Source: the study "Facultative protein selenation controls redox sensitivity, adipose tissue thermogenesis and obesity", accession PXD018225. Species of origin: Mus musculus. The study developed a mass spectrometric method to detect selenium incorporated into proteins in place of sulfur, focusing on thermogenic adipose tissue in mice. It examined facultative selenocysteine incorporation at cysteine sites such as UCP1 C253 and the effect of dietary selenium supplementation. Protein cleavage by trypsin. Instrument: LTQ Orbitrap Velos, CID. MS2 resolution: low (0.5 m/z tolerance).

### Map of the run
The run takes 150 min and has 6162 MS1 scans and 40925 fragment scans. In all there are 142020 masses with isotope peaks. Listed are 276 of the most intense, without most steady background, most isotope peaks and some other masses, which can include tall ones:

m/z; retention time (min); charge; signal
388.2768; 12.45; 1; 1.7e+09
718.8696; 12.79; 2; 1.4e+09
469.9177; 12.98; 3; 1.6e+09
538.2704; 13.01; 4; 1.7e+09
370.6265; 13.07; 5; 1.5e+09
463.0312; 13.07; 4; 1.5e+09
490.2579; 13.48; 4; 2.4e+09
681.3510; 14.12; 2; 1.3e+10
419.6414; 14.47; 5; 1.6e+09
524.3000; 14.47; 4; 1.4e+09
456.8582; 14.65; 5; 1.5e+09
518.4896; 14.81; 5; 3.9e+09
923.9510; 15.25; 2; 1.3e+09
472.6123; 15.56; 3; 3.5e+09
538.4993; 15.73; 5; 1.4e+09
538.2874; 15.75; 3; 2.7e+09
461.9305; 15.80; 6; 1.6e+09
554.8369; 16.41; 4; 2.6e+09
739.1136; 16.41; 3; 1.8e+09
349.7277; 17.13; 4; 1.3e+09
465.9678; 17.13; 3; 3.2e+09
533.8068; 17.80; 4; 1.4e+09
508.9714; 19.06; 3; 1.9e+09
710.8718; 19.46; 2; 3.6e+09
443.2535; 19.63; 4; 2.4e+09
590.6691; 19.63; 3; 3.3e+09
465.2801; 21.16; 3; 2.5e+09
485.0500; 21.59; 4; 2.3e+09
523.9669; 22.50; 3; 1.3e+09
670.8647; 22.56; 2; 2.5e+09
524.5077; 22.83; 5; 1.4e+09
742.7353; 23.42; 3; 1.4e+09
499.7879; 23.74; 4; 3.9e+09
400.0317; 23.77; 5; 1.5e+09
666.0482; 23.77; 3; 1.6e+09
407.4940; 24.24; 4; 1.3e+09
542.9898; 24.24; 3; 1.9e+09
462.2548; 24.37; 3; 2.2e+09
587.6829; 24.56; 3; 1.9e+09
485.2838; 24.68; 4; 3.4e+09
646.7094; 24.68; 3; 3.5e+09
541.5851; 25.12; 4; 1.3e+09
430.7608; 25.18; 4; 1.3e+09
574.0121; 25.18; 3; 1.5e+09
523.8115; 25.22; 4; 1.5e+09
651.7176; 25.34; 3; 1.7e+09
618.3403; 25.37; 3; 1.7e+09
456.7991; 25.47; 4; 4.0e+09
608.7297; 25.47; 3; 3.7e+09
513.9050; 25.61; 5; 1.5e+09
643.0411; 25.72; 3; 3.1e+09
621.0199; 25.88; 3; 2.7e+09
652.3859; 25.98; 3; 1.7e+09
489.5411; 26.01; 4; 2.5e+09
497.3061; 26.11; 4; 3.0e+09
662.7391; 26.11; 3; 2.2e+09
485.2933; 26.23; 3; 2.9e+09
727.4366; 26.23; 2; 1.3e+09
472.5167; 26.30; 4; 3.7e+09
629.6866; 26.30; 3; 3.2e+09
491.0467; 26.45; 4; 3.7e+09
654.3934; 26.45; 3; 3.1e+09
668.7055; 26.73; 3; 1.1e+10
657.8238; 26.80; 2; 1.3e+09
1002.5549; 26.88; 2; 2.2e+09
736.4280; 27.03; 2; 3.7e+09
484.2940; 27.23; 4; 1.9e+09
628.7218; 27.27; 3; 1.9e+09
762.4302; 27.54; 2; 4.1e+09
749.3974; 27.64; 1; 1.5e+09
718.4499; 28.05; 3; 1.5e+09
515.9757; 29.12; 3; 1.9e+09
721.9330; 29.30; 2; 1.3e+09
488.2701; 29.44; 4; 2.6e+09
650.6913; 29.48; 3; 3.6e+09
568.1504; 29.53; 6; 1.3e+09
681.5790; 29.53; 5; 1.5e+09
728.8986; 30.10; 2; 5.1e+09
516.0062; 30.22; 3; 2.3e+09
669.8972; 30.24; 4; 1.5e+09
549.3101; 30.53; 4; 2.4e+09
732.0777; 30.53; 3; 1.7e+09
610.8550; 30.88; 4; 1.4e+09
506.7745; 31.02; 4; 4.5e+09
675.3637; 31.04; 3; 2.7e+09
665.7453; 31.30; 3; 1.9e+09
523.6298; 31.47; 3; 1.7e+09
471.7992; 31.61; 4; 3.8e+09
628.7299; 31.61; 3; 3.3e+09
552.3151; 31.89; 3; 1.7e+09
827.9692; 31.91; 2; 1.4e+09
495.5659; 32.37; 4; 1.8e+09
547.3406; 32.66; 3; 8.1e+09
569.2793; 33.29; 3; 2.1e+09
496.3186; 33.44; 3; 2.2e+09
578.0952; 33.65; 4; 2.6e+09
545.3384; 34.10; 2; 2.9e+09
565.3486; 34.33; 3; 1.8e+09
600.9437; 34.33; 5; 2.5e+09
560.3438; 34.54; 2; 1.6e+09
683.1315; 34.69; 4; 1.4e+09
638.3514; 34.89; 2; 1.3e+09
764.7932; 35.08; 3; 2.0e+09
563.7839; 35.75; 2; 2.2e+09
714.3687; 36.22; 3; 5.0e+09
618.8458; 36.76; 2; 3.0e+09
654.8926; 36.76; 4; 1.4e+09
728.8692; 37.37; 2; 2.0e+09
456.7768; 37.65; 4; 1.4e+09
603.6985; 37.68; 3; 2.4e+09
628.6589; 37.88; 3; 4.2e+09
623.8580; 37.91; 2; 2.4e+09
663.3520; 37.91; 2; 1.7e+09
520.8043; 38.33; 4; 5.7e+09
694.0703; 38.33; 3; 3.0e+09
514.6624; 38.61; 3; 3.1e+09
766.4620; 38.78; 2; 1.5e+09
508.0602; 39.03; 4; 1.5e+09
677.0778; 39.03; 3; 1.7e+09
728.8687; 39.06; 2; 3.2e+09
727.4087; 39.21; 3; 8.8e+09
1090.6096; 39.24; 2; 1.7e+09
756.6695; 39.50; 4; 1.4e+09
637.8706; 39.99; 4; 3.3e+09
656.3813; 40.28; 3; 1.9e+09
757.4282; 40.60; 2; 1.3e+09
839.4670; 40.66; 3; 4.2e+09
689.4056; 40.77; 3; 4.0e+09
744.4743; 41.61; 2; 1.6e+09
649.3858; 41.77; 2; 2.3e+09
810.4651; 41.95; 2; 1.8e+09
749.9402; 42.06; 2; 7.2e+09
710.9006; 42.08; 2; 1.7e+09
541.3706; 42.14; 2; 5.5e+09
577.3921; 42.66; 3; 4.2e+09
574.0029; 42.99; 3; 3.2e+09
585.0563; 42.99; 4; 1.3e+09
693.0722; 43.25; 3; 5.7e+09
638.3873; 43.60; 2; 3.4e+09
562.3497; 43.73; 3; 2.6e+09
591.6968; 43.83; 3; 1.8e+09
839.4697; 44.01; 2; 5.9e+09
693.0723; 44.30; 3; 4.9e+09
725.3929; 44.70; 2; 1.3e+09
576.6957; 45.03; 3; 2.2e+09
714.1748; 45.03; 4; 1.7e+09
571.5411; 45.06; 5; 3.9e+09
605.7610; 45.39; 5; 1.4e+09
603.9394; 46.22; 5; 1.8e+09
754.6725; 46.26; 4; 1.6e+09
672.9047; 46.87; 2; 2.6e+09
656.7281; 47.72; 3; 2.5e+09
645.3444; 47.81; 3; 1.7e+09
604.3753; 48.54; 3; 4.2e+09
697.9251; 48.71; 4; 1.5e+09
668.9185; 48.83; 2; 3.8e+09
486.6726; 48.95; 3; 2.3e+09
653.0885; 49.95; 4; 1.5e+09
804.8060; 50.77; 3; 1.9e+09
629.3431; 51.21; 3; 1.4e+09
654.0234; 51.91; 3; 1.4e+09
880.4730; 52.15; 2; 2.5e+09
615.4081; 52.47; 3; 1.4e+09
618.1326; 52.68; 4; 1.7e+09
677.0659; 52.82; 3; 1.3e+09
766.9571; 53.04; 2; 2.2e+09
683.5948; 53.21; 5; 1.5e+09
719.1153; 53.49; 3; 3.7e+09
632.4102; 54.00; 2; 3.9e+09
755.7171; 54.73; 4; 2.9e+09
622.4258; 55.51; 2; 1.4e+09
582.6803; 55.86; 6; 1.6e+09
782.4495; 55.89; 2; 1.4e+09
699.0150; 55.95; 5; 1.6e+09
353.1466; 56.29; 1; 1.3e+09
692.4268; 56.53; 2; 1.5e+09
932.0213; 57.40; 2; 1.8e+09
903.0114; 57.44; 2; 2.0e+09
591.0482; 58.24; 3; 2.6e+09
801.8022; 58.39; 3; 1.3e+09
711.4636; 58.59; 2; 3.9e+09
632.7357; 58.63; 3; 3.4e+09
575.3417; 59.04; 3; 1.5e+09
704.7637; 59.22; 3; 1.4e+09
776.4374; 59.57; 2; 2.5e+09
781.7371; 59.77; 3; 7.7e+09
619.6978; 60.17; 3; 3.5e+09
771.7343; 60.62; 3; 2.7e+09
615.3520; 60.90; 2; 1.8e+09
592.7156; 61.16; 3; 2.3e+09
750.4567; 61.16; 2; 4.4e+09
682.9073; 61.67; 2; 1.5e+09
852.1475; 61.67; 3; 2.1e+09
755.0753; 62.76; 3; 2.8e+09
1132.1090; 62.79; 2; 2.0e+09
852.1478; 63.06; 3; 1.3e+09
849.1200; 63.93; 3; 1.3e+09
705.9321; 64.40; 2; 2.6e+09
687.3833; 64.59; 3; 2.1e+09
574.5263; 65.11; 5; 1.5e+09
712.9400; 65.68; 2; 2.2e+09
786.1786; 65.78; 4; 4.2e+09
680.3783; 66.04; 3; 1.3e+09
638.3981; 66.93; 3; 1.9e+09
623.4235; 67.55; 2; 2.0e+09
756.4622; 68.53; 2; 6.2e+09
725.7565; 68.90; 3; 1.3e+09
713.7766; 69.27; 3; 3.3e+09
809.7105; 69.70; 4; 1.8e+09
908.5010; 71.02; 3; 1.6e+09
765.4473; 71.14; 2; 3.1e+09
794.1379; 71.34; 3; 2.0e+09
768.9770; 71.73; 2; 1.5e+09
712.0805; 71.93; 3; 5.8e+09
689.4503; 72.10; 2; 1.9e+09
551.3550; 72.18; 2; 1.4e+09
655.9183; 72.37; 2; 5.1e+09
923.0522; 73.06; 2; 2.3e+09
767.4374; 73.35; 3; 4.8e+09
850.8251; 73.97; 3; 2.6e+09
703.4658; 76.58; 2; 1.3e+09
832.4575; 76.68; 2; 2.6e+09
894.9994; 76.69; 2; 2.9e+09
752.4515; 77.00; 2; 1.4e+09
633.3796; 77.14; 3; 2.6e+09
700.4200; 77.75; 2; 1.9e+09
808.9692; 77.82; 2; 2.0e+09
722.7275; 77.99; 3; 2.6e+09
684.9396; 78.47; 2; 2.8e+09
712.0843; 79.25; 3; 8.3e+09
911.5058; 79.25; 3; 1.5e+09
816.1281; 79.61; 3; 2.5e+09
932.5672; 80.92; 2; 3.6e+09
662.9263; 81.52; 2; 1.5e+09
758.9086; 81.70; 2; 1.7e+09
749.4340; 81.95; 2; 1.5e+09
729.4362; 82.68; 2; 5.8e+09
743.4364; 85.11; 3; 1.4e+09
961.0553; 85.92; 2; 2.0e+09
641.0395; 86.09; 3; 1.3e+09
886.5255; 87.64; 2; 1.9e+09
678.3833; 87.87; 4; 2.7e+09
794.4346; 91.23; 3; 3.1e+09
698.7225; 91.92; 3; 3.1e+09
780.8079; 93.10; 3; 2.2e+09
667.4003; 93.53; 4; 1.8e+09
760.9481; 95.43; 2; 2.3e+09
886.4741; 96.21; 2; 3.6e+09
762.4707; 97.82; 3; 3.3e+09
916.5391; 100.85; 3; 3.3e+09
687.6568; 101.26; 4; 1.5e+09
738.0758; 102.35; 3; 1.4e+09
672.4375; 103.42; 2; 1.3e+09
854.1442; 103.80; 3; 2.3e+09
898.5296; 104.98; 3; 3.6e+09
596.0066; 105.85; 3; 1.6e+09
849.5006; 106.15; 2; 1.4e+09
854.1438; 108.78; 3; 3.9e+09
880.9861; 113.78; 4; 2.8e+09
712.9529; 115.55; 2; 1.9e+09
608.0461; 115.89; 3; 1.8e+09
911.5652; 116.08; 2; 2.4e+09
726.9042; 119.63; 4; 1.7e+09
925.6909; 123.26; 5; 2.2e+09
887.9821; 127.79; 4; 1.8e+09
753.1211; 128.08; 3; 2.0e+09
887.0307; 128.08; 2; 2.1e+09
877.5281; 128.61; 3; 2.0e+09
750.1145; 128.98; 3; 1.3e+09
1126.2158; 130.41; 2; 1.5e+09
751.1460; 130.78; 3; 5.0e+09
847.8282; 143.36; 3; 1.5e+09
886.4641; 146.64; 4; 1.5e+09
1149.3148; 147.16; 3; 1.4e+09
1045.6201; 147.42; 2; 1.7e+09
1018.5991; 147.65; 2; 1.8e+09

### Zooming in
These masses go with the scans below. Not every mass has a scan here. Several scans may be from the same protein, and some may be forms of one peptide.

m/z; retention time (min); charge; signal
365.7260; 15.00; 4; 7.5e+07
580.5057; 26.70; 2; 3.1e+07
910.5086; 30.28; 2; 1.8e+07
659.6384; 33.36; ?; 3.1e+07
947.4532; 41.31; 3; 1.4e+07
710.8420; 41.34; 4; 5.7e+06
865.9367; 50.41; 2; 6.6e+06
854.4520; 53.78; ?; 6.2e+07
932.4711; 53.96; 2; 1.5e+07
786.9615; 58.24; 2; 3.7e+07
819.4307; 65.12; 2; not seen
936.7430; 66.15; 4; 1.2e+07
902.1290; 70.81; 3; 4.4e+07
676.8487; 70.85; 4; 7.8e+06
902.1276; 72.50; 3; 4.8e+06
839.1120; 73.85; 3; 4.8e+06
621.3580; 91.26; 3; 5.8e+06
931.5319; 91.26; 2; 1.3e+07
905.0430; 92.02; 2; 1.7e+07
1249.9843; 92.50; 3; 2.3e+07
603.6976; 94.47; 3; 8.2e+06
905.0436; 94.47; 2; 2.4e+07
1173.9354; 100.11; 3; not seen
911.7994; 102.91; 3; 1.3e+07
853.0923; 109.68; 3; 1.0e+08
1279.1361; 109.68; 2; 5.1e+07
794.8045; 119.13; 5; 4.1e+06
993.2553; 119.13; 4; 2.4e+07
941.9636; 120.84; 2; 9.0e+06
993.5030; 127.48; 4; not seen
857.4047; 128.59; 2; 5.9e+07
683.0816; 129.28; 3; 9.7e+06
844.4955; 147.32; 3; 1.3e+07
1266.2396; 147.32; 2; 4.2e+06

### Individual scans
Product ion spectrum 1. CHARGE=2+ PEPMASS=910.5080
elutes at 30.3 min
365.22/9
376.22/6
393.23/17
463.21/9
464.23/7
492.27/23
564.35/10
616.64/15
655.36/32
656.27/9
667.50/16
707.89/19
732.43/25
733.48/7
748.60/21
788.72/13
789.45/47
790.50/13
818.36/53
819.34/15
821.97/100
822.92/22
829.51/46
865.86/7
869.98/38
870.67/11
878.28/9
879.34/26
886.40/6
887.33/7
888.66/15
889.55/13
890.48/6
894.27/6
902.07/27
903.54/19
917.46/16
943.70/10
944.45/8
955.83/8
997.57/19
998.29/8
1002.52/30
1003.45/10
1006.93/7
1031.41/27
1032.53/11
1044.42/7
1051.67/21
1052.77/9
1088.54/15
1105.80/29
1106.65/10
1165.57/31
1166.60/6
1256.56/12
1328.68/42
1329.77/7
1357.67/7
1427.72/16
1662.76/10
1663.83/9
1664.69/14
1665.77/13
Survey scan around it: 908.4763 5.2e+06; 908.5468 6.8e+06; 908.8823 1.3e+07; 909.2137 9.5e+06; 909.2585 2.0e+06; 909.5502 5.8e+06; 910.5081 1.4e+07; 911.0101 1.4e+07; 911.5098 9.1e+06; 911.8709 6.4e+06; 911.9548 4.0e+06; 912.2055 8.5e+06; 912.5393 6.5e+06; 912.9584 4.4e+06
Assignments: 376.22 [y1], 463.21 [y2], 564.35 [y3], 732.43 [y5], 789.45 [y6], 903.54 [y7], 1002.52 [y8], 1165.57 [y9], 1328.68 [y10], 1427.72 [y11], 393.23 [b1], 492.27 [b2], 655.36 [b3], 818.36 [b4], 917.46 [b5], 1031.41 [b6], 1088.54 [b7], 1256.56 [b9], 1357.67 [b10], 886.40 [y7-NH3], 365.22 [a1], 656.27 [b3 iso1], 733.48 [y5 iso1], 790.50 [y6 iso1], 819.34 [b4 iso1], 1003.45 [y8 iso1], 1032.53 [b6 iso1], 1166.60 [y9 iso1]
Assignment: (tmt)-YVYYVNGPATSK(tmt) (99%)
Source protein: Dihydroxyacetone phosphate acyltransferase (Gnpat, P98192)

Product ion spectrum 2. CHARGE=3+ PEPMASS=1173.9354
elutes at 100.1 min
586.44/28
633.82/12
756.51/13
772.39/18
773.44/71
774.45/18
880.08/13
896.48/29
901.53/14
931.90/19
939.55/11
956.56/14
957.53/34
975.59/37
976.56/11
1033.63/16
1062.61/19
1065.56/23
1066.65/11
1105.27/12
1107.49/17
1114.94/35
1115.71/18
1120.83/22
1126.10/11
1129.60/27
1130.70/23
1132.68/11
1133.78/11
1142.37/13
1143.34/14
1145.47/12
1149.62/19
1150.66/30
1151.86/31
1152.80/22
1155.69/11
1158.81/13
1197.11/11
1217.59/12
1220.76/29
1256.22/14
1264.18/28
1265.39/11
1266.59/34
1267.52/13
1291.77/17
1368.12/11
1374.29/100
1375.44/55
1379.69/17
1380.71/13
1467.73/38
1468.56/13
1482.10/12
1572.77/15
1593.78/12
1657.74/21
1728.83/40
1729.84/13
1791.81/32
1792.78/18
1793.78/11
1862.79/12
Assignments: 586.44 [y3], 772.39 [y5], 901.53 [y6], 1129.60 [y7], 1266.59 [y8], 633.82 [y8++], 1379.69 [y9], 1791.81 [y13], 896.48 [y13++], 931.90 [y14++], 1151.86 [y17++], 1374.29 [y21++], 1482.10 [y23++], 773.44 [b5], 957.53 [b7], 1217.59 [b9], 1657.74 [b12], 1728.83 [b13], 1467.73 [b23++], 1572.77 [b25++], 939.55 [b7-H2O], 774.45 [b5 iso1], 1130.70 [y7 iso1], 1267.52 [y8 iso1], 1380.71 [y9 iso1], 1729.84 [b13 iso1], 1792.78 [y13 iso1]
Assignment: (tmt)-VVETDPSPYC(nem)IVAPDTVIHC(nem)EGEPIK(tmt) (99%)
Source protein: Transitional endoplasmic reticulum ATPase (Vcp, Q01853)

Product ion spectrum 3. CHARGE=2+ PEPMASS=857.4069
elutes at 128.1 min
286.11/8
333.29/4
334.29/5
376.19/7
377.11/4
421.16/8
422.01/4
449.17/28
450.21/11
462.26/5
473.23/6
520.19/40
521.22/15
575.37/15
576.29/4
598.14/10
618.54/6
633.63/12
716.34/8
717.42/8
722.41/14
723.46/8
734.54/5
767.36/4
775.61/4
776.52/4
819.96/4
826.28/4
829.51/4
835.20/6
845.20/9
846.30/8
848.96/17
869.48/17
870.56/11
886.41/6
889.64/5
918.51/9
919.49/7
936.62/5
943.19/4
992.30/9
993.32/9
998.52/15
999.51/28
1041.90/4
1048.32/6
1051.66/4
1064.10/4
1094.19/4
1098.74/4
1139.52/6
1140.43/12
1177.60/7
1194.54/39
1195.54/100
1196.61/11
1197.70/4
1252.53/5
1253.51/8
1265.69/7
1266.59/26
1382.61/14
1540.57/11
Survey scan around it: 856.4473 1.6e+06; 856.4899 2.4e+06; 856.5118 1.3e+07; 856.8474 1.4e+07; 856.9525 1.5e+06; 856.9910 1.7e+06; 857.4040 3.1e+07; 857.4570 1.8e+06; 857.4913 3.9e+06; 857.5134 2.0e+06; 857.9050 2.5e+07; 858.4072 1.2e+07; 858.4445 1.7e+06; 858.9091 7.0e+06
Assignments: 333.29 [y3], 462.26 [y4], 575.37 [y5], 722.41 [y6], 869.48 [y7], 998.52 [y8], 1194.54 [y10], 598.14 [y10++], 1265.69 [y11], 633.63 [y11++], 286.11 [b2], 449.17 [b3], 520.19 [b4], 716.34 [b6], 992.30 [b8], 1139.52 [b9], 1252.53 [b10], 1177.60 [y10-NH3], 421.16 [a3], 450.21 [b3 iso1], 521.22 [b4 iso1], 576.29 [y5 iso1], 870.56 [y7 iso1]
Assignment: C(nem)GYAPVEFFLEGTR (99%)
Source protein: Dihydroxyacetone phosphate acyltransferase (Gnpat, P98192)

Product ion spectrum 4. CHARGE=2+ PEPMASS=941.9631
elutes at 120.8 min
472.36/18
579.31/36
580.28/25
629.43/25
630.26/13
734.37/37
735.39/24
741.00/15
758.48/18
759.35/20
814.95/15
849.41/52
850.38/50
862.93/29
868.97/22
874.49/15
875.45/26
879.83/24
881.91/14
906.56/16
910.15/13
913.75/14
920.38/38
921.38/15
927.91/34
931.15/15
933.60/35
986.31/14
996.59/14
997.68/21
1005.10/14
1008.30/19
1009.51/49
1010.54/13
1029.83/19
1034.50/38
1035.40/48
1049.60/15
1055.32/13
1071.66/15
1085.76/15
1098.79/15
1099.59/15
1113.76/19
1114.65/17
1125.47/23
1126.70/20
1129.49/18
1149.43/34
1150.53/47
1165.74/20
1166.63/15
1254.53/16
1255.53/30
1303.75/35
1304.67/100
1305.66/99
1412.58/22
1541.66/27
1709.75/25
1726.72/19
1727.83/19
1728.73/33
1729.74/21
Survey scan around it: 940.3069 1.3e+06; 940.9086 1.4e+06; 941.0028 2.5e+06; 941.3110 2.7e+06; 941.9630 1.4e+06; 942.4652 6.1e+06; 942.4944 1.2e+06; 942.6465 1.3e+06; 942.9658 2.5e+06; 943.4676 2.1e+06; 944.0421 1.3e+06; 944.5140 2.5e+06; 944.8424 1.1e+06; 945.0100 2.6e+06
Assignments: 629.43 [y4], 758.48 [y5], 1034.50 [y7], 1149.43 [y8], 472.36 [b2], 734.37 [b4], 849.41 [b5], 996.59 [b6], 1125.47 [b7], 1254.53 [b8], 630.26 [y4 iso1]
Assignment: (tmt)-IEFDDFEEC(nem)LLR (99%)
Source protein: NADH dehydrogenase [ubiquinone] iron-sulfur protein 5 (Ndufs5, Q99LY9)

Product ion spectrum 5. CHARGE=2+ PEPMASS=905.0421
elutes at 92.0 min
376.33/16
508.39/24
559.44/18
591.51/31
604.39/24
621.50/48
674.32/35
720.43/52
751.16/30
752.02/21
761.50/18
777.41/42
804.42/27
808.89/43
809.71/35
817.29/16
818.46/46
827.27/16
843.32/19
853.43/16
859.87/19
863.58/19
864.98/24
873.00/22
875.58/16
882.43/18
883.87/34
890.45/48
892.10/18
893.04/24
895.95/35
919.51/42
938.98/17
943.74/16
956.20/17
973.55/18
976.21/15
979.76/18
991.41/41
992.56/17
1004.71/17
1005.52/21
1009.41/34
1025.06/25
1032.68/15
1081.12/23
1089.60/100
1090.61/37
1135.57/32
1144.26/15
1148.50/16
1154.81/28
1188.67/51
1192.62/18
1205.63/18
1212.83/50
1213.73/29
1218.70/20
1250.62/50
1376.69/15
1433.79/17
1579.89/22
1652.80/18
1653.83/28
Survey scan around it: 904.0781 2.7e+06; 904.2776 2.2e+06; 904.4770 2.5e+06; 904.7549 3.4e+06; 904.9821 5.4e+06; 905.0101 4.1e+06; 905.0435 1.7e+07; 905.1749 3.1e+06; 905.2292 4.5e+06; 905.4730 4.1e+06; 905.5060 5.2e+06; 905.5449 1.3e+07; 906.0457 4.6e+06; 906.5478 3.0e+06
Assignments: 376.33 [y1], 591.51 [y4], 761.50 [y6], 818.46 [y7], 919.51 [y8], 1032.68 [y9], 1089.60 [y10], 1188.67 [y11], 508.39 [b2], 621.50 [b3], 720.43 [b4], 777.41 [b5], 890.45 [b6], 991.41 [b7], 1218.70 [b10], 1376.69 [b12], 1433.79 [b13], 973.55 [b7-H2O], 895.95 [p-H2O++], 992.56 [b7 iso1], 1090.61 [y10 iso1]
Assignment: (tmt)-MFLVGLTGGIASGK(tmt) (99%)
Source protein: Dephospho-CoA kinase domain-containing protein (Dcakd, Q8BHC4)

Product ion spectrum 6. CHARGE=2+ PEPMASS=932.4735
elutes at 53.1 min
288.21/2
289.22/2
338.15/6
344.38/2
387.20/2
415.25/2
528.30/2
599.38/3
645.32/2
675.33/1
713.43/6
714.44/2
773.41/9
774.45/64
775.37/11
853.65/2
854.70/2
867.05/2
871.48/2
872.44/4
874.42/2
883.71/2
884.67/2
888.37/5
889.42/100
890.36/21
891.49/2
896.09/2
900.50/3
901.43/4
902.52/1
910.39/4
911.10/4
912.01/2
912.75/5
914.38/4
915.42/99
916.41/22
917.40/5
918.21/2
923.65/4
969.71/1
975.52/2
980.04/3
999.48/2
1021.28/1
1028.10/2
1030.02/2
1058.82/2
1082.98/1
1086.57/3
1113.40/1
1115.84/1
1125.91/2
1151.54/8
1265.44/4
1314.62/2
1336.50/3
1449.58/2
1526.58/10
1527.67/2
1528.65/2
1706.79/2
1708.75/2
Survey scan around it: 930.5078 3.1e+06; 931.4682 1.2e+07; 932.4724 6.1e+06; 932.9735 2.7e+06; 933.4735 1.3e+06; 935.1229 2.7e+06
Assignments: 338.15 [y2], 1151.54 [y8], 1265.44 [y9], 1336.50 [y10], 415.25 [b2], 528.30 [b3], 599.38 [b4], 713.43 [b5], 1086.57 [b8], 1314.62 [b9], 1526.58 [b11], 387.20 [a2], 714.44 [b5 iso1], 1527.67 [b11 iso1]
Assignment: (tmt)-NALANPLYC(nem)PDYR (90%)
Source protein: Cytochrome b-c1 complex subunit 2, mitochondrial (Uqcrc2, Q9DB77)

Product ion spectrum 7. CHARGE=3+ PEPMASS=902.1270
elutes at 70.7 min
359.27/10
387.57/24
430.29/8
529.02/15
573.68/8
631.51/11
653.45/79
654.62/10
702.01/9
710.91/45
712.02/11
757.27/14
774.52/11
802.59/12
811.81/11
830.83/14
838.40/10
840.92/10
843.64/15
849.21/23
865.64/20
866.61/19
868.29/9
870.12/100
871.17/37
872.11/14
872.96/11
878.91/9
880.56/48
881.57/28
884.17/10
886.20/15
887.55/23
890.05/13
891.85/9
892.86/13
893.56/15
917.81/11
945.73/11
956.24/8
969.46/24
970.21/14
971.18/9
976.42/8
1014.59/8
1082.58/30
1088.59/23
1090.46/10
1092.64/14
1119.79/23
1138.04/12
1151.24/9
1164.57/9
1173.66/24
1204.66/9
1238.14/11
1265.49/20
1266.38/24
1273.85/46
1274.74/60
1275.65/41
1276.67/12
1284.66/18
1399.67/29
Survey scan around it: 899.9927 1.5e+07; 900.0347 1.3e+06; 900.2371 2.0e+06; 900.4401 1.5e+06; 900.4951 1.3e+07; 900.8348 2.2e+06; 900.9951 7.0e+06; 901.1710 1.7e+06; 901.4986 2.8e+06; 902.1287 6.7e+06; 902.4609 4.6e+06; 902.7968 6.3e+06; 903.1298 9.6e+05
Assignments: 774.52 [y4], 976.42 [y6], 1204.66 [y7], 653.45 [y8++], 710.91 [y9++], 811.81 [y11++], 868.29 [y12++], 917.81 [y13++], 1088.59 [y15++], 1138.04 [y16++], 1173.66 [y17++], 359.27 [b1], 430.29 [b2], 757.27 [b4], 969.46 [b6], 1082.58 [b7], 1284.66 [b9], 1399.67 [b10], 702.01 [y9-H2O++]
Assignment: (tmt)-EAVC(nem)IVLSDDTC(nem)SDEK(tmt)IR (99%)
Source protein: Transitional endoplasmic reticulum ATPase (Vcp, Q01853)

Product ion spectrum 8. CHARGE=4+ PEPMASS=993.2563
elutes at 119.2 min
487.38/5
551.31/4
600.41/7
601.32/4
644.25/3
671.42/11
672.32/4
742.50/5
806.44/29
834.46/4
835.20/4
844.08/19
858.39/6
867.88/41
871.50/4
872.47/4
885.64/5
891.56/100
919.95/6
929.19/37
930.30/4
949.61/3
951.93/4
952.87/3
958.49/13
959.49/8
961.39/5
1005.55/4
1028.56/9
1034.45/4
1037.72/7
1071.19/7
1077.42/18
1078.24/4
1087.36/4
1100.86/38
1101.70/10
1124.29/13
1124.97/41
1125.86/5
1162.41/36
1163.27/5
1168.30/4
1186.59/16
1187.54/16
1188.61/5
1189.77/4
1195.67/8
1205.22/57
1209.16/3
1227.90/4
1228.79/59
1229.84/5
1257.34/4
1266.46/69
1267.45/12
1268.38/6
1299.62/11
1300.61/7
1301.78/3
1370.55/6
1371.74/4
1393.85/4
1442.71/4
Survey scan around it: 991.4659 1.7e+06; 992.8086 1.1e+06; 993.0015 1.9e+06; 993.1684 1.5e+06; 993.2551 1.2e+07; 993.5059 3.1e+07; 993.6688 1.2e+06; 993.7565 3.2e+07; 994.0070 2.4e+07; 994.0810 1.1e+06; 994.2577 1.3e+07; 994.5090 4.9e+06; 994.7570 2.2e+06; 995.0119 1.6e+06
Assignments: 487.38 [y4], 600.41 [y5], 671.42 [y6], 742.50 [y7], 871.50 [y8], 958.49 [y9], 1186.59 [y10], 1299.62 [y11], 858.39 [b6], 806.44 [b21+++], 844.08 [b22+++], 867.88 [b23+++], 891.56 [b24+++], 929.19 [b25+++], 1100.86 [b29+++], 1124.29 [b30+++], 1028.56 [b17-H2O++], 672.32 [y6 iso1], 959.49 [y9 iso1]
Assignment: (tmt)-LADDVDLEQVANETHGHVGADLAALC(nem)SEAALQAIR (99%)
Source protein: Transitional endoplasmic reticulum ATPase (Vcp, Q01853)

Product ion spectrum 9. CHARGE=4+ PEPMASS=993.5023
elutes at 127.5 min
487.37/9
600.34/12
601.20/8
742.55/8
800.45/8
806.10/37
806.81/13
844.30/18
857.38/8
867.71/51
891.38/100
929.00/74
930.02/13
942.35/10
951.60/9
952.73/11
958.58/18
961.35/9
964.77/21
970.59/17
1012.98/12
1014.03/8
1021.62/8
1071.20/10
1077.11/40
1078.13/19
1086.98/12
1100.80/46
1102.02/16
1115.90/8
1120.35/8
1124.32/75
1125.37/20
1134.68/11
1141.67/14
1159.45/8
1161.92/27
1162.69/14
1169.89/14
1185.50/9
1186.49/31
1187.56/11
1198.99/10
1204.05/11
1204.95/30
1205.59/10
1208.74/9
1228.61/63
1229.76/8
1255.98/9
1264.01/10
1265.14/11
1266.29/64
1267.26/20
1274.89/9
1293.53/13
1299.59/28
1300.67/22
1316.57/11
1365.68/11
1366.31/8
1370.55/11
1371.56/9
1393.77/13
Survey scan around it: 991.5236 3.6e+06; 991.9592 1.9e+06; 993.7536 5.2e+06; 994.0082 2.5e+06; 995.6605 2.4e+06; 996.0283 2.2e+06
Assignments: 487.37 [y4], 600.34 [y5], 742.55 [y7], 958.58 [y9], 1186.49 [y10], 1299.59 [y11], 1370.55 [y12], 1228.61 [b9], 1086.98 [b18++], 1115.90 [b19++], 1208.74 [b21++], 806.10 [b21+++], 1265.14 [b22++], 867.71 [b23+++], 891.38 [b24+++], 929.00 [b25+++], 1077.11 [b28+++], 1124.32 [b30+++], 1204.95 [b32+++], 1266.29 [b34+++], 1100.80 [b29+++ or b8], 1187.56 [y10 iso1], 1371.56 [y12 iso1]
Assignment: (tmt)-LADDVDLEQVANETHGHVGADLAALC(nem)SEAALQAIR with an M+1 precursor (65%); or (tmt)-LADDVDLEQVAN(deam)ETHGHVGADLAALC(nem)SEAALQAIR (10%); or something else (25%)
The extra dalton could be deamidation or an isotope peak.
Source protein: Transitional endoplasmic reticulum ATPase (Vcp, Q01853), if the peptide is right

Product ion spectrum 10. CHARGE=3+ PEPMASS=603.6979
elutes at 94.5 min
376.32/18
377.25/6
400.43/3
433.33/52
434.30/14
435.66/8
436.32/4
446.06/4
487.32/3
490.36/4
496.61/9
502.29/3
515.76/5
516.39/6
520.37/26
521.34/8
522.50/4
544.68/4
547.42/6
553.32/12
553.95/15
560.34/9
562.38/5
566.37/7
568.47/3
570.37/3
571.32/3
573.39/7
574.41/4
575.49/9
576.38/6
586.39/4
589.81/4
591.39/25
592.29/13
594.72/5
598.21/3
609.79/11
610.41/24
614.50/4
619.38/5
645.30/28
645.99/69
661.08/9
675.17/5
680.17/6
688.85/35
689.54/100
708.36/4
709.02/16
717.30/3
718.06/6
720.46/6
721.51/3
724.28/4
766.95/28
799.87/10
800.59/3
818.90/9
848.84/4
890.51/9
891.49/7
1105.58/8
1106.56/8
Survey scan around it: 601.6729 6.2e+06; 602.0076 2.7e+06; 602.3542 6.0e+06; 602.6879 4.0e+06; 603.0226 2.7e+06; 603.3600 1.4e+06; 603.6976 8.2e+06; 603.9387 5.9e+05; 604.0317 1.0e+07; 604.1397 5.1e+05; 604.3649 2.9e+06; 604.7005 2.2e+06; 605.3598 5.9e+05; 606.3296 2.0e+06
The same neutral mass as scan 5, at another charge, but 2 min later. Shared peaks include scan 5's b4, b6, y1 and y4.
Assignments: 376.32 [y1], 433.33 [y2], 520.37 [y3], 591.39 [y4], 720.46 [b4], 890.51 [b6], 496.61 [b7++], 1105.58 [b9], 553.32 [b9++], 609.79 [b10++], 645.30 [b11++], 688.85 [b12++], 573.39 [y4-H2O], 490.36 [b2-H2O], 377.25 [y1 iso1], 434.30 [y2 iso1], 521.34 [y3 iso1], 592.29 [y4 iso1], 721.51 [b4 iso1]
Assignment: (tmt)-MFLVGLTGGIASGK(tmt) (99%)
Source protein: Dephospho-CoA kinase domain-containing protein (Dcakd, Q8BHC4)

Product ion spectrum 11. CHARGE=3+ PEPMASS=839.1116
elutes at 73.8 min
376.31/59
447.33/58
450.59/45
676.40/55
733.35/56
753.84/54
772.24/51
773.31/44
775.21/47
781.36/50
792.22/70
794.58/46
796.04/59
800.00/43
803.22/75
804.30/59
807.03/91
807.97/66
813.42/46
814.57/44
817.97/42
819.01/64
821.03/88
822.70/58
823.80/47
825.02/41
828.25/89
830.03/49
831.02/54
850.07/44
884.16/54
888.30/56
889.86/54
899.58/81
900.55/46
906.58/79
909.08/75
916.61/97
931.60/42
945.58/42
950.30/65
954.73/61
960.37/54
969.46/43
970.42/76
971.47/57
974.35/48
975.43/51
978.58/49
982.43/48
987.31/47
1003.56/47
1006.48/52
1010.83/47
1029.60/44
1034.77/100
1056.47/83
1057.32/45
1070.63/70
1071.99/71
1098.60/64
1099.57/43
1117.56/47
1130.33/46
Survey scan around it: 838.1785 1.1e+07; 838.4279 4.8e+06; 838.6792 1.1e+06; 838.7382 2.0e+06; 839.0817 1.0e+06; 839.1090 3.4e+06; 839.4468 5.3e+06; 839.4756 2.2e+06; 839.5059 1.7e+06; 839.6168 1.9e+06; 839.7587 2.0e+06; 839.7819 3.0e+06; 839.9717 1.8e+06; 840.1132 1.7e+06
Assignments: 376.31 [y1], 447.33 [y2], 900.55 [y7], 1029.60 [y8], 909.08 [y16++], 899.58 [b6], 1098.60 [b8], 978.58 [b17++], 1070.63 [b19++], 1099.57 [b8 iso1]
Assignment: (tmt)-LAVWEAAQN(deam)GTDEGPEGLAK(tmt) (70%); or (tmt)-LAVWEAAQ(deam)NGTDEGPEGLAK(tmt) (5%); or something else (25%)
Localization is not certain.
Source protein: Ubiquitin-associated protein 2 (Ubap2, Q91VX2), if the peptide is right

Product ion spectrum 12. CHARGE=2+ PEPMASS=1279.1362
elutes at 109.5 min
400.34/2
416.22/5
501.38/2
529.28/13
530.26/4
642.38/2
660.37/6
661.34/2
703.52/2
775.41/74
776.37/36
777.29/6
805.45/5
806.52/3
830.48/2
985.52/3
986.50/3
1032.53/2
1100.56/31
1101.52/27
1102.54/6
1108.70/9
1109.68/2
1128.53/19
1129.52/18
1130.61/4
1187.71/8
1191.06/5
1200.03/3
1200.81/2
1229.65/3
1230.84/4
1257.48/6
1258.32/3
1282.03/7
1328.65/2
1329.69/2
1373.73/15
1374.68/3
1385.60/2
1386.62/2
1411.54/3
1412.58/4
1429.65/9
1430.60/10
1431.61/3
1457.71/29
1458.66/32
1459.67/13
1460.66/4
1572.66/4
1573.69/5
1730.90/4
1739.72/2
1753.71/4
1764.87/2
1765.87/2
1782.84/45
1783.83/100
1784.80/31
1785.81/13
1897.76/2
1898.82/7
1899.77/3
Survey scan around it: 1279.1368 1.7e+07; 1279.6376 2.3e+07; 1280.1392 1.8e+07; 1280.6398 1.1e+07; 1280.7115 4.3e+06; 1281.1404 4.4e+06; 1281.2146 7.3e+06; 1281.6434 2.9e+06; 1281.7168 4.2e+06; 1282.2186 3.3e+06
Assignments: 416.22 [y4], 805.45 [y7], 1128.53 [y10], 1229.65 [y11], 1457.71 [y12], 1572.66 [y13], 1782.84 [y15], 400.34 [b2], 660.37 [b4], 775.41 [b5], 985.52 [b7], 1100.56 [b8], 1328.65 [b9], 1429.65 [b10], 1764.87 [y15-H2O], 1411.54 [b10-H2O], 1412.58 [b10-NH3], 1898.82 [b14-NH3], 501.38 [a3], 529.28 [y5 or b3], 661.34 [b4 iso1], 776.37 [b5 iso1], 806.52 [y7 iso1], 1101.52 [b8 iso1], 1458.66 [y12 iso1], 1899.77 [b14-NH3 iso1]
Assignment: (tmt)-GLEMDPIDC(nem)TPPEYILPGSR (99%)
Source protein: Clustered mitochondria protein homolog (Cluh, Q5SW19)

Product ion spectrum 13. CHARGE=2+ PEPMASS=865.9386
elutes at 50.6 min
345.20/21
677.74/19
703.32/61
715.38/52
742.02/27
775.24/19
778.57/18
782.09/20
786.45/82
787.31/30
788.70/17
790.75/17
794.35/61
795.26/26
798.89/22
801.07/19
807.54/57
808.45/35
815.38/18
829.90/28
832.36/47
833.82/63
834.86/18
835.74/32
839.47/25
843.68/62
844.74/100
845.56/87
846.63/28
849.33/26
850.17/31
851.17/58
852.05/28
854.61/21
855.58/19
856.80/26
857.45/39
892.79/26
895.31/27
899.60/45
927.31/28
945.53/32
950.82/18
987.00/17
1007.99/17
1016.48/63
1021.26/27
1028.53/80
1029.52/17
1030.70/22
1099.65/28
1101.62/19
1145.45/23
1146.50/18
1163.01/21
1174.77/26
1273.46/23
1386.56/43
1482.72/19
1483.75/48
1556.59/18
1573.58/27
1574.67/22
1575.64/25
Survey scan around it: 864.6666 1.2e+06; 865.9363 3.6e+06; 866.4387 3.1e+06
Assignments: 703.32 [y5], 832.36 [y6], 945.53 [y7], 1016.48 [y8], 1145.45 [y9], 1273.46 [y10], 1386.56 [y11], 345.20 [b1], 715.38 [b4], 786.45 [b5], 899.60 [b6], 1028.53 [b7], 1099.65 [b8], 815.38 [y6-NH3], 856.80 [p-H2O++], 787.31 [b5 iso1], 1029.52 [b7 iso1], 1146.50 [y9 iso1]
Assignment: (tmt)-DIQEALEAC(nem)QTR (99%)
Source protein: Transmembrane and coiled-coil domains protein 1 (Tmcc1, Q69ZZ6)

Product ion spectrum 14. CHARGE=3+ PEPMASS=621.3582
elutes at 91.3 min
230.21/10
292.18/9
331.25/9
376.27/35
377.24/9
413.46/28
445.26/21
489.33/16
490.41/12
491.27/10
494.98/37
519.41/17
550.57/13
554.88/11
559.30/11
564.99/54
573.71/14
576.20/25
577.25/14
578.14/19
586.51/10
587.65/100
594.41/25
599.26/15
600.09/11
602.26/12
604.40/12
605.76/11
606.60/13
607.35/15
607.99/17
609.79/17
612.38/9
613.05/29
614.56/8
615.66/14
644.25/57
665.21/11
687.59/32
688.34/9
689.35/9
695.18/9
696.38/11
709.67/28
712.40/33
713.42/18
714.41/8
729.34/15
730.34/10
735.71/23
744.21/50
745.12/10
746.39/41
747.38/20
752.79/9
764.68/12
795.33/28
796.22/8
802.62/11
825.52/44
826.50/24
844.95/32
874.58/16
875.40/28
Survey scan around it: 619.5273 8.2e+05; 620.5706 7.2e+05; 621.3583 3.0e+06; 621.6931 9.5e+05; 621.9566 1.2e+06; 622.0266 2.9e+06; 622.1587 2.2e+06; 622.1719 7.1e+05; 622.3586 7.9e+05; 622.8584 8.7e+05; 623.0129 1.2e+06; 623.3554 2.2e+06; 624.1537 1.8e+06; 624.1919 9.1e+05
Assignments: 331.25 [y3], 445.26 [y4], 576.20 [y5], 689.35 [y6], 746.39 [y7], 519.41 [y9++], 696.38 [y13++], 712.40 [b6], 825.52 [b7], 494.98 [b8++], 587.65 [b10++], 644.25 [b11++], 709.67 [b12++], 844.95 [b15++], 729.34 [y7-NH3], 615.66 [p-H2O+++], 713.42 [b6 iso1], 747.38 [y7 iso1], 826.50 [b7 iso1]
Assignment: (tmt)-GLAAGLLYQGLMNGVR (99%)
Source protein: Solute carrier family 25 member 34 (Slc25a34, A2ADF7)

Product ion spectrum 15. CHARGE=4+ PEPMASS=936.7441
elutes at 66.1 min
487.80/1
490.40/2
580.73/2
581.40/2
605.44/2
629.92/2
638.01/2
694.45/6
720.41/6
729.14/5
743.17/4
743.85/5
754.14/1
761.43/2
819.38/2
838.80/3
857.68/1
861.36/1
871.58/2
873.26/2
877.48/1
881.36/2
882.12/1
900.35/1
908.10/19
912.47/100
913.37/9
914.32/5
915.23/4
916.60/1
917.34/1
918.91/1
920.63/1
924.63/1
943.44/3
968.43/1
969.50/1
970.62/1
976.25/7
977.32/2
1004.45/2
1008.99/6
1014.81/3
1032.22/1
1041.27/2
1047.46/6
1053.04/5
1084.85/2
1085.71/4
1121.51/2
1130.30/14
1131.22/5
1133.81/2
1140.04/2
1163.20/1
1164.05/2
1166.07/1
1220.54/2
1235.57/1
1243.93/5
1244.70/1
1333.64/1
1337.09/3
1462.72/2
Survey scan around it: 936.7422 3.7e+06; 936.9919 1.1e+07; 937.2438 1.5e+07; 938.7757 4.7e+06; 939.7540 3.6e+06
Assignments: 490.40 [y3], 605.44 [y4], 720.41 [y5], 1130.30 [y17++], 1243.93 [y19++], 629.92 [b7++], 580.73 [b7-H3PO4++], 638.01 [b8-H3PO4++], 694.45 [b9-H3PO4++], 743.17 [b10-H3PO4++], 908.10 [b18-H2O+++], 1053.04 [b23-H3PO4+++], 912.47 [p-H3PO4++++]
Assignment: (tmt)-NK(tmt)FGS(ph)ADNIPNLK(tmt)DSLEEGQVDDGGK(tmt) (90%)
Source protein: Transmembrane and coiled-coil domains protein 1 (Tmcc1, Q69ZZ6)

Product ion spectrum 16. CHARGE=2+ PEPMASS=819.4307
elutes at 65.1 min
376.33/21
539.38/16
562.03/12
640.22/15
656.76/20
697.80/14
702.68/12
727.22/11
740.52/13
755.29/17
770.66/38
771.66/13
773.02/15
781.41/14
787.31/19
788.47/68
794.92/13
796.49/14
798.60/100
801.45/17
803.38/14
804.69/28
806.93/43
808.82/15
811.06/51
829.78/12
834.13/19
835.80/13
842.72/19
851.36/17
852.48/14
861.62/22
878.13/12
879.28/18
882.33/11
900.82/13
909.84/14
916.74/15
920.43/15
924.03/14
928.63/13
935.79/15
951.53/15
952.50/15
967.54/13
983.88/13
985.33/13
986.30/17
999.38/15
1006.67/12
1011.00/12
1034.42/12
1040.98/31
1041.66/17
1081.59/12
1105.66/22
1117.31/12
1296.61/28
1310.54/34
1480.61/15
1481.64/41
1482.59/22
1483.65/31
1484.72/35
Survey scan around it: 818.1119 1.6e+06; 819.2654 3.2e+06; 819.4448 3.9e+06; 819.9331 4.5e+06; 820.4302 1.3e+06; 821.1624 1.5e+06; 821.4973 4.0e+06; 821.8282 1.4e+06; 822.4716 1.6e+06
Assignments: 376.33 [y1], 539.38 [y2], 640.22 [y3], 787.31 [y4], 1081.59 [y6], 851.36 [b4]
Assignment: (tmt)-VC(nem)MYFTYK(tmt) (90%)
Source protein: Elongin-C (Eloc, P83940)

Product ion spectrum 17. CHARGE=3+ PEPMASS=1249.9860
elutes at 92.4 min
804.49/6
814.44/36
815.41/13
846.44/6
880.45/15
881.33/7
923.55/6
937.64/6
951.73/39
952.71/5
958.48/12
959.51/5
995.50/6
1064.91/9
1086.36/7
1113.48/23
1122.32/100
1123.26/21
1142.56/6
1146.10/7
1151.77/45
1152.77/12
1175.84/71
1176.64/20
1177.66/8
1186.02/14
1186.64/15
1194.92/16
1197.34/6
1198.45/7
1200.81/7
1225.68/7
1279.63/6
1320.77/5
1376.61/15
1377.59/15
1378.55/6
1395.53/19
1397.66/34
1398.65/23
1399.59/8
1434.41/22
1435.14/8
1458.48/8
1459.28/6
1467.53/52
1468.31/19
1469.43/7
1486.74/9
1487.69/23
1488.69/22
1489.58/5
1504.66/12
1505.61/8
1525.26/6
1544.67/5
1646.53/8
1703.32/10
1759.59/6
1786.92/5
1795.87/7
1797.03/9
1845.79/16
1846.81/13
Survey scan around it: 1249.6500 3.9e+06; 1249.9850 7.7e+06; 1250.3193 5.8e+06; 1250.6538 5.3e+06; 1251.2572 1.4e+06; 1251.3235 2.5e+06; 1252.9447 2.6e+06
Assignments: 880.45 [y5], 995.50 [y6], 1142.56 [y7], 1279.63 [y8], 1376.61 [y9], 1504.66 [y10], 1845.79 [y13], 923.55 [y13++], 1175.84 [y15++], 1395.53 [y19++], 1467.53 [y21++], 1646.53 [y24++], 1703.32 [y25++], 814.44 [b5], 958.48 [b7], 1397.66 [b11], 1544.67 [b12], 951.73 [b13++], 1064.91 [b15++], 1122.32 [b16++], 1186.02 [b17++], 1434.41 [b21++], 1151.77 [b24+++], 1194.92 [b25+++], 1486.74 [y10-H2O], 1487.69 [y10-NH3], 1225.68 [b18-H2O++], 815.41 [b5 iso1], 881.33 [y5 iso1], 959.51 [b7 iso1], 1377.59 [y9 iso1], 1398.65 [b11 iso1], 1488.69 [y10-NH3 iso1], 1505.61 [y10 iso1], 1846.81 [y13 iso1]
Assignment: (tmt)-ILNEDGSPNLDFK(tmt)PEDQPHFDIK(tmt)DEF with an M+1 precursor (90%); or (tmt)-ILNEDGSPN(deam)LDFK(tmt)PEDQPHFDIK(tmt)DEF (5%)
The extra dalton could be deamidation or an isotope peak.
Source protein: Neudesin (Nenf, Q9CQ45)

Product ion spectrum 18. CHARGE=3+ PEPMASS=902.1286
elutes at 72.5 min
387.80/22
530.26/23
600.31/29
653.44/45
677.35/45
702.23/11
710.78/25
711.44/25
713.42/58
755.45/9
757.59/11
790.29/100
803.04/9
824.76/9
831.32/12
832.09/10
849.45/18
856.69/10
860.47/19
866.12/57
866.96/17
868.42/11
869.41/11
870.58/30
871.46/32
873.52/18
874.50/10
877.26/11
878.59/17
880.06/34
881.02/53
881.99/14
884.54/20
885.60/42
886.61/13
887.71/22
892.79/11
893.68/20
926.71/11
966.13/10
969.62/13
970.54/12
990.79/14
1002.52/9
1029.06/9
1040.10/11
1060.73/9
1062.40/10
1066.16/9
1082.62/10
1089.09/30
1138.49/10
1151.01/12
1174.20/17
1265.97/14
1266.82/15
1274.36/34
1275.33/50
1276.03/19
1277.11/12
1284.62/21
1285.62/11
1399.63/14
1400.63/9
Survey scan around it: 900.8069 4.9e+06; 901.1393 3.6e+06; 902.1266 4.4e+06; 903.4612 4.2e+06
Same precursor as scan 7, but 2 min later. Shared peaks include that scan's b6, b7, b9, b10, y8++, y9++, y12++ and y16++.
Assignments: 387.80 [y4++], 653.44 [y8++], 710.78 [y9++], 868.42 [y12++], 1138.49 [y16++], 870.58 [b5], 969.62 [b6], 1082.62 [b7], 1284.62 [b9], 1399.63 [b10], 1265.97 [b17++], 1285.62 [b9 iso1], 1400.63 [b10 iso1]
Assignment: (tmt)-EAVC(nem)IVLSDDTC(nem)SDEK(tmt)IR (99%)
Source protein: Transitional endoplasmic reticulum ATPase (Vcp, Q01853)

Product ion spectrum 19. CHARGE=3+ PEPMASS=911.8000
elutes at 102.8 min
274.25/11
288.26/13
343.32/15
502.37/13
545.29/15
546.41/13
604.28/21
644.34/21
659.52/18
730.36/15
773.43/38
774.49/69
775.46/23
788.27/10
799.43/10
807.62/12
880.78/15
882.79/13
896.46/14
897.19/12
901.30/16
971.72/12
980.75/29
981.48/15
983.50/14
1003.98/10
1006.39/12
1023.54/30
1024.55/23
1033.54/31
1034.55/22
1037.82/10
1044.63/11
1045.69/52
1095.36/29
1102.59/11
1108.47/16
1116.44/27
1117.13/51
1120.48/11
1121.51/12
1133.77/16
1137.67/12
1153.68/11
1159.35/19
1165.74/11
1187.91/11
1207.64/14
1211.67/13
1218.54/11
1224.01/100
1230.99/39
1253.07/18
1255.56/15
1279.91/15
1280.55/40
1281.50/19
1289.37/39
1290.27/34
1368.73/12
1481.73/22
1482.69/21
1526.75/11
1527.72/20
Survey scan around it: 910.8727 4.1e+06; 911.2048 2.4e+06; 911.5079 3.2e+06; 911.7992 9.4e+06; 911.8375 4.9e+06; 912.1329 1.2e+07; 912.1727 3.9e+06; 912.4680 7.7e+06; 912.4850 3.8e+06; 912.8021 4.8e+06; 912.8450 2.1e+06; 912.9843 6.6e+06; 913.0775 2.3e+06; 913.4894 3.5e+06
Assignments: 288.26 [y2], 545.29 [y4], 644.34 [y5], 773.43 [y6], 1023.54 [y8], 807.62 [y14++], 730.36 [y19+++], 659.52 [b4], 774.49 [b5], 1033.54 [b7], 1120.48 [b8], 799.43 [b13++], 981.48 [b16++], 1045.69 [b17++], 1095.36 [b18++], 1159.35 [b19++], 1224.01 [b20++], 1280.55 [b21++], 1102.59 [b8-H2O], 1207.64 [b9 or y10], 1526.75 [b12 or y13], 775.46 [b5 iso1], 1024.55 [y8 iso1], 1034.55 [b7 iso1]
Assignment: (tmt)-TNTLDMQSSGFDALLHEVQEIR (99%)
Source protein: Transmembrane and coiled-coil domains protein 1 (Tmcc1, Q69ZZ6)

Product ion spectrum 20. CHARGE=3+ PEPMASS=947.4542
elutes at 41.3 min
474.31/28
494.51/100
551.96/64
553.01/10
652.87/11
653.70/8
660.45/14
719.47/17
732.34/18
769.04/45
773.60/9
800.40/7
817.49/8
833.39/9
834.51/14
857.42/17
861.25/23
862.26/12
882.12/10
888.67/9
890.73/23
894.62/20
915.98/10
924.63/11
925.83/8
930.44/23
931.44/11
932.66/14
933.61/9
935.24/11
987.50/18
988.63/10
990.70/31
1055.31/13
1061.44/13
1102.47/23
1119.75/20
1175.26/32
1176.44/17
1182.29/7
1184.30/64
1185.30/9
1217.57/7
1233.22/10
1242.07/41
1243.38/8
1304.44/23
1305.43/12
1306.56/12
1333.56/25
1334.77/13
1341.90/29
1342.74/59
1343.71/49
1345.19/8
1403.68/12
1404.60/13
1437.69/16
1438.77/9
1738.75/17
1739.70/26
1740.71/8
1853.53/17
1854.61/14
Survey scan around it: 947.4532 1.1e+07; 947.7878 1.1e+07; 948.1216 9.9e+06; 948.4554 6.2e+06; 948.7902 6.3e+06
Assignments: 817.49 [y4], 987.50 [y6], 494.51 [y6++], 1102.47 [y7], 551.96 [y7++], 1217.57 [y8], 1437.69 [y10], 719.47 [y10++], 769.04 [y11++], 833.39 [y12++], 890.73 [y13++], 990.70 [y15++], 1055.31 [y16++], 1119.75 [y17++], 1184.30 [y18++], 732.34 [b4], 861.25 [b5], 1061.44 [b7], 1304.44 [b9], 652.87 [b9++], 1403.68 [b10], 1738.75 [b13], 1853.53 [b14], 1233.22 [b19++], 800.40 [y4-NH3], 857.42 [y5-NH3], 862.26 [b5 iso1], 988.63 [y6 iso1], 1305.43 [b9 iso1], 1404.60 [b10 iso1], 1438.77 [y10 iso1], 1854.61 [b14 iso1]
Assignment: (tmt)-EDEEESLNEVGYDDIGGC(nem)RK(tmt) (99%)
Source protein: Transitional endoplasmic reticulum ATPase (Vcp, Q01853)

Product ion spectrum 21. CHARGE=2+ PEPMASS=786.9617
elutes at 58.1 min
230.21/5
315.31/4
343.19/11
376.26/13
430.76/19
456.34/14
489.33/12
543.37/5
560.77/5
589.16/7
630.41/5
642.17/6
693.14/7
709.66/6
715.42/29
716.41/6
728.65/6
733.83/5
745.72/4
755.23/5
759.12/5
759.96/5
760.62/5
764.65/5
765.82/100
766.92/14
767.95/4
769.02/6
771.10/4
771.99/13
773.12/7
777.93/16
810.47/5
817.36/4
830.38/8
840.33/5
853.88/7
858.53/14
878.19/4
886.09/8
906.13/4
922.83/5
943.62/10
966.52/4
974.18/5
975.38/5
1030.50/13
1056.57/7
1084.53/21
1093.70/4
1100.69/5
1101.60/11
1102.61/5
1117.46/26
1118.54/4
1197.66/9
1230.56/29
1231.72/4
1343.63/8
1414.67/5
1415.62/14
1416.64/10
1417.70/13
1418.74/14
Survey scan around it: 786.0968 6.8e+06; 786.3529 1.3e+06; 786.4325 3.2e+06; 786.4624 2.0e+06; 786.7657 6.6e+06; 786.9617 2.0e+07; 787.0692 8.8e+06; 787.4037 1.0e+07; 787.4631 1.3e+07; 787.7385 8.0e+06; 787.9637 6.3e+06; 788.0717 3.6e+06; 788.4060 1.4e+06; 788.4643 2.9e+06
Assignments: 376.26 [y1], 489.33 [y2], 715.42 [y4], 943.62 [y5], 1030.50 [y6], 1117.46 [y7], 1230.56 [y8], 343.19 [b1], 456.34 [b2], 543.37 [b3], 630.41 [b4], 858.53 [b5], 1084.53 [b7], 1197.66 [b8], 840.33 [b5-H2O], 315.31 [a1], 1056.57 [a7], 777.93 [p-H2O++], 716.41 [y4 iso1], 1118.54 [y7 iso1], 1231.72 [y8 iso1]
Assignment: (tmt)-ILSSC(nem)PEIK(tmt) (99%)
Source protein: Pyridoxal phosphate homeostasis protein (Plpbp, Q9Z2Y8)

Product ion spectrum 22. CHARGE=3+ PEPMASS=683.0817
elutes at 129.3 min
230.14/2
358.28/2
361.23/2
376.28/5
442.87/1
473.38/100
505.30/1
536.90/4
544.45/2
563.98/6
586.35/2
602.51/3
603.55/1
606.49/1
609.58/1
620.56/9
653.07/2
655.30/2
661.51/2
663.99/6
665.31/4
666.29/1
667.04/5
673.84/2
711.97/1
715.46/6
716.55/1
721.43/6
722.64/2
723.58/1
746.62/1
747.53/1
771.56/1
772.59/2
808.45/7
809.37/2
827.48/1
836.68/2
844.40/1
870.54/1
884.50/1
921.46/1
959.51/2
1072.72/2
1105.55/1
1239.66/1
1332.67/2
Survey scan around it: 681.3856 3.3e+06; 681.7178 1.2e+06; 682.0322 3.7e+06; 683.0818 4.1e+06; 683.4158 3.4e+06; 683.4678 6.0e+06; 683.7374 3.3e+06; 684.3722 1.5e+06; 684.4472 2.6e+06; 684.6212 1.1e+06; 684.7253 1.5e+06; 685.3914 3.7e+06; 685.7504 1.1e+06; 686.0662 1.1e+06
Assignments: 376.28 [y1], 721.43 [y4], 808.45 [y5], 563.98 [b8++], 620.56 [b9++], 663.99 [b10++], 358.28 [y1-H2O], 809.37 [y5 iso1]
Assignment: (tmt)-SLVELLNQISPTFK(tmt) (90%)
Source protein: Clustered mitochondria protein homolog (Cluh, Q5SW19)

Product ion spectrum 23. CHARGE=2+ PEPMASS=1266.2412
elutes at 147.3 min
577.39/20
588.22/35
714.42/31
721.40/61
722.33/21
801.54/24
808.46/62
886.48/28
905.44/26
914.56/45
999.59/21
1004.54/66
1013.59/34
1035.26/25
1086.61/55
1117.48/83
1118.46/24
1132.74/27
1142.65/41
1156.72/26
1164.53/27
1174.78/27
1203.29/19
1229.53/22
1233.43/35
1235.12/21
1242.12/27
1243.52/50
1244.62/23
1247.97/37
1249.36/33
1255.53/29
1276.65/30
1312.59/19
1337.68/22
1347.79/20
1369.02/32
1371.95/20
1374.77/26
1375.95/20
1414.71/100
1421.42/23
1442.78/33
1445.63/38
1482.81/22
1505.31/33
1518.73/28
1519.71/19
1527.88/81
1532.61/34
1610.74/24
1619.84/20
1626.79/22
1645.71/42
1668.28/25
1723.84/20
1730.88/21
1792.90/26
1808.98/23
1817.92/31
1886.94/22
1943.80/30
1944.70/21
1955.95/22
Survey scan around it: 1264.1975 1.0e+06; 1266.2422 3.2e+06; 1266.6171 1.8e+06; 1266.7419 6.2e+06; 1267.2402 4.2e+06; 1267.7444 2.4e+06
Assignments: 721.40 [y4], 808.46 [y5], 1276.65 [y9], 1518.73 [y11], 1730.88 [y13], 1817.92 [y14], 577.39 [b3], 714.42 [b4], 801.54 [b5], 914.56 [b6], 1013.59 [b7], 1142.65 [b8], 1482.81 [b11], 1723.84 [b13], 886.48 [a6], 722.33 [y4 iso1], 1519.71 [y11 iso1]
Assignment: (tmt)-FLSHSLVELLNQISPTFK(tmt) (99%)
Source protein: Clustered mitochondria protein homolog (Cluh, Q5SW19)

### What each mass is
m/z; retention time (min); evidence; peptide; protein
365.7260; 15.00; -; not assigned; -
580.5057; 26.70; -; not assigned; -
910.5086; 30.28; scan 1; (tmt)-YVYYVNGPATSK(tmt); Gnpat
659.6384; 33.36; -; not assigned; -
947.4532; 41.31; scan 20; (tmt)-EDEEESLNEVGYDDIGGC(nem)RK(tmt); Vcp
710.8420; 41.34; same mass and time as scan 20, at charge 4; (tmt)-EDEEESLNEVGYDDIGGC(nem)RK(tmt); Vcp
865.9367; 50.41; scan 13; (tmt)-DIQEALEAC(nem)QTR; Tmcc1
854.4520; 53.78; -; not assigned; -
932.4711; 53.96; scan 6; (tmt)-NALANPLYC(nem)PDYR; Uqcrc2
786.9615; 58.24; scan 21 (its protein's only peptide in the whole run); (tmt)-ILSSC(nem)PEIK(tmt); Plpbp (rests on one peptide)
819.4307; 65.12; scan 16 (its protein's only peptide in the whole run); (tmt)-VC(nem)MYFTYK(tmt); Eloc (rests on one peptide)
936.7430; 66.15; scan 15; (tmt)-NK(tmt)FGS(ph)ADNIPNLK(tmt)DSLEEGQVDDGGK(tmt); Tmcc1
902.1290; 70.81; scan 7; (tmt)-EAVC(nem)IVLSDDTC(nem)SDEK(tmt)IR; Vcp
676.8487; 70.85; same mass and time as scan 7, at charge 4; (tmt)-EAVC(nem)IVLSDDTC(nem)SDEK(tmt)IR; Vcp
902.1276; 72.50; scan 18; (tmt)-EAVC(nem)IVLSDDTC(nem)SDEK(tmt)IR; Vcp
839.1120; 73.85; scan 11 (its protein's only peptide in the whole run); (tmt)-LAVWEAAQN(deam)GTDEGPEGLAK(tmt) (uncertain); Ubap2, if the peptide is right (rests on one peptide)
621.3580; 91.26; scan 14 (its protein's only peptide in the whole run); (tmt)-GLAAGLLYQGLMNGVR; Slc25a34 (rests on one peptide)
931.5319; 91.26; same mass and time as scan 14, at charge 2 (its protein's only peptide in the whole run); (tmt)-GLAAGLLYQGLMNGVR; Slc25a34 (rests on one peptide)
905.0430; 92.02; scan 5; (tmt)-MFLVGLTGGIASGK(tmt); Dcakd
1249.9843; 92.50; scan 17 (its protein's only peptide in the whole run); (tmt)-ILNEDGSPNLDFK(tmt)PEDQPHFDIK(tmt)DEF with an M+1 precursor; Nenf (rests on one peptide)
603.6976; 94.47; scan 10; (tmt)-MFLVGLTGGIASGK(tmt); Dcakd
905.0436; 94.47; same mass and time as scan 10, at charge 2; (tmt)-MFLVGLTGGIASGK(tmt); Dcakd
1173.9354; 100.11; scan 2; (tmt)-VVETDPSPYC(nem)IVAPDTVIHC(nem)EGEPIK(tmt); Vcp
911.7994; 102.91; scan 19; (tmt)-TNTLDMQSSGFDALLHEVQEIR; Tmcc1
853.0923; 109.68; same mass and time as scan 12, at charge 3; (tmt)-GLEMDPIDC(nem)TPPEYILPGSR; Cluh
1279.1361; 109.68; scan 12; (tmt)-GLEMDPIDC(nem)TPPEYILPGSR; Cluh
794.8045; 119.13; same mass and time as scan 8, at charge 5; (tmt)-LADDVDLEQVANETHGHVGADLAALC(nem)SEAALQAIR; Vcp
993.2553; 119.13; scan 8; (tmt)-LADDVDLEQVANETHGHVGADLAALC(nem)SEAALQAIR; Vcp
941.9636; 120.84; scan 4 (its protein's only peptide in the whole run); (tmt)-IEFDDFEEC(nem)LLR; Ndufs5 (rests on one peptide)
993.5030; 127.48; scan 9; (tmt)-LADDVDLEQVANETHGHVGADLAALC(nem)SEAALQAIR with an M+1 precursor (uncertain); Vcp, if the peptide is right
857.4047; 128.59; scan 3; C(nem)GYAPVEFFLEGTR; Gnpat
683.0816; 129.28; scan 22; (tmt)-SLVELLNQISPTFK(tmt); Cluh
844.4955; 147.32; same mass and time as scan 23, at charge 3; (tmt)-FLSHSLVELLNQISPTFK(tmt); Cluh
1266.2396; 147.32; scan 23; (tmt)-FLSHSLVELLNQISPTFK(tmt); Cluh

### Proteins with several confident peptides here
- Scans 1 and 3: 2 peptides of Dihydroxyacetone phosphate acyltransferase (Gnpat, P98192). These scans cover residues 232-245 and 648-659 of its 678 residues.
- Scans 2, 7, 8, 18 and 20: 4 peptides of Transitional endoplasmic reticulum ATPase (Vcp, Q01853). These scans cover residues 66-83, 165-190, 192-211 and 390-424 of its 806 residues. Scan 9 may belong here too.
- Scans 12, 22 and 23: 3 peptides of Clustered mitochondria protein homolog (Cluh, Q5SW19). These scans cover residues 176-195 and 277-294 of its 1315 residues.
- Scans 13, 15 and 19: 3 peptides of Transmembrane and coiled-coil domains protein 1 (Tmcc1, Q69ZZ6). These scans cover residues 374-399, 445-466 and 543-554 of its 649 residues.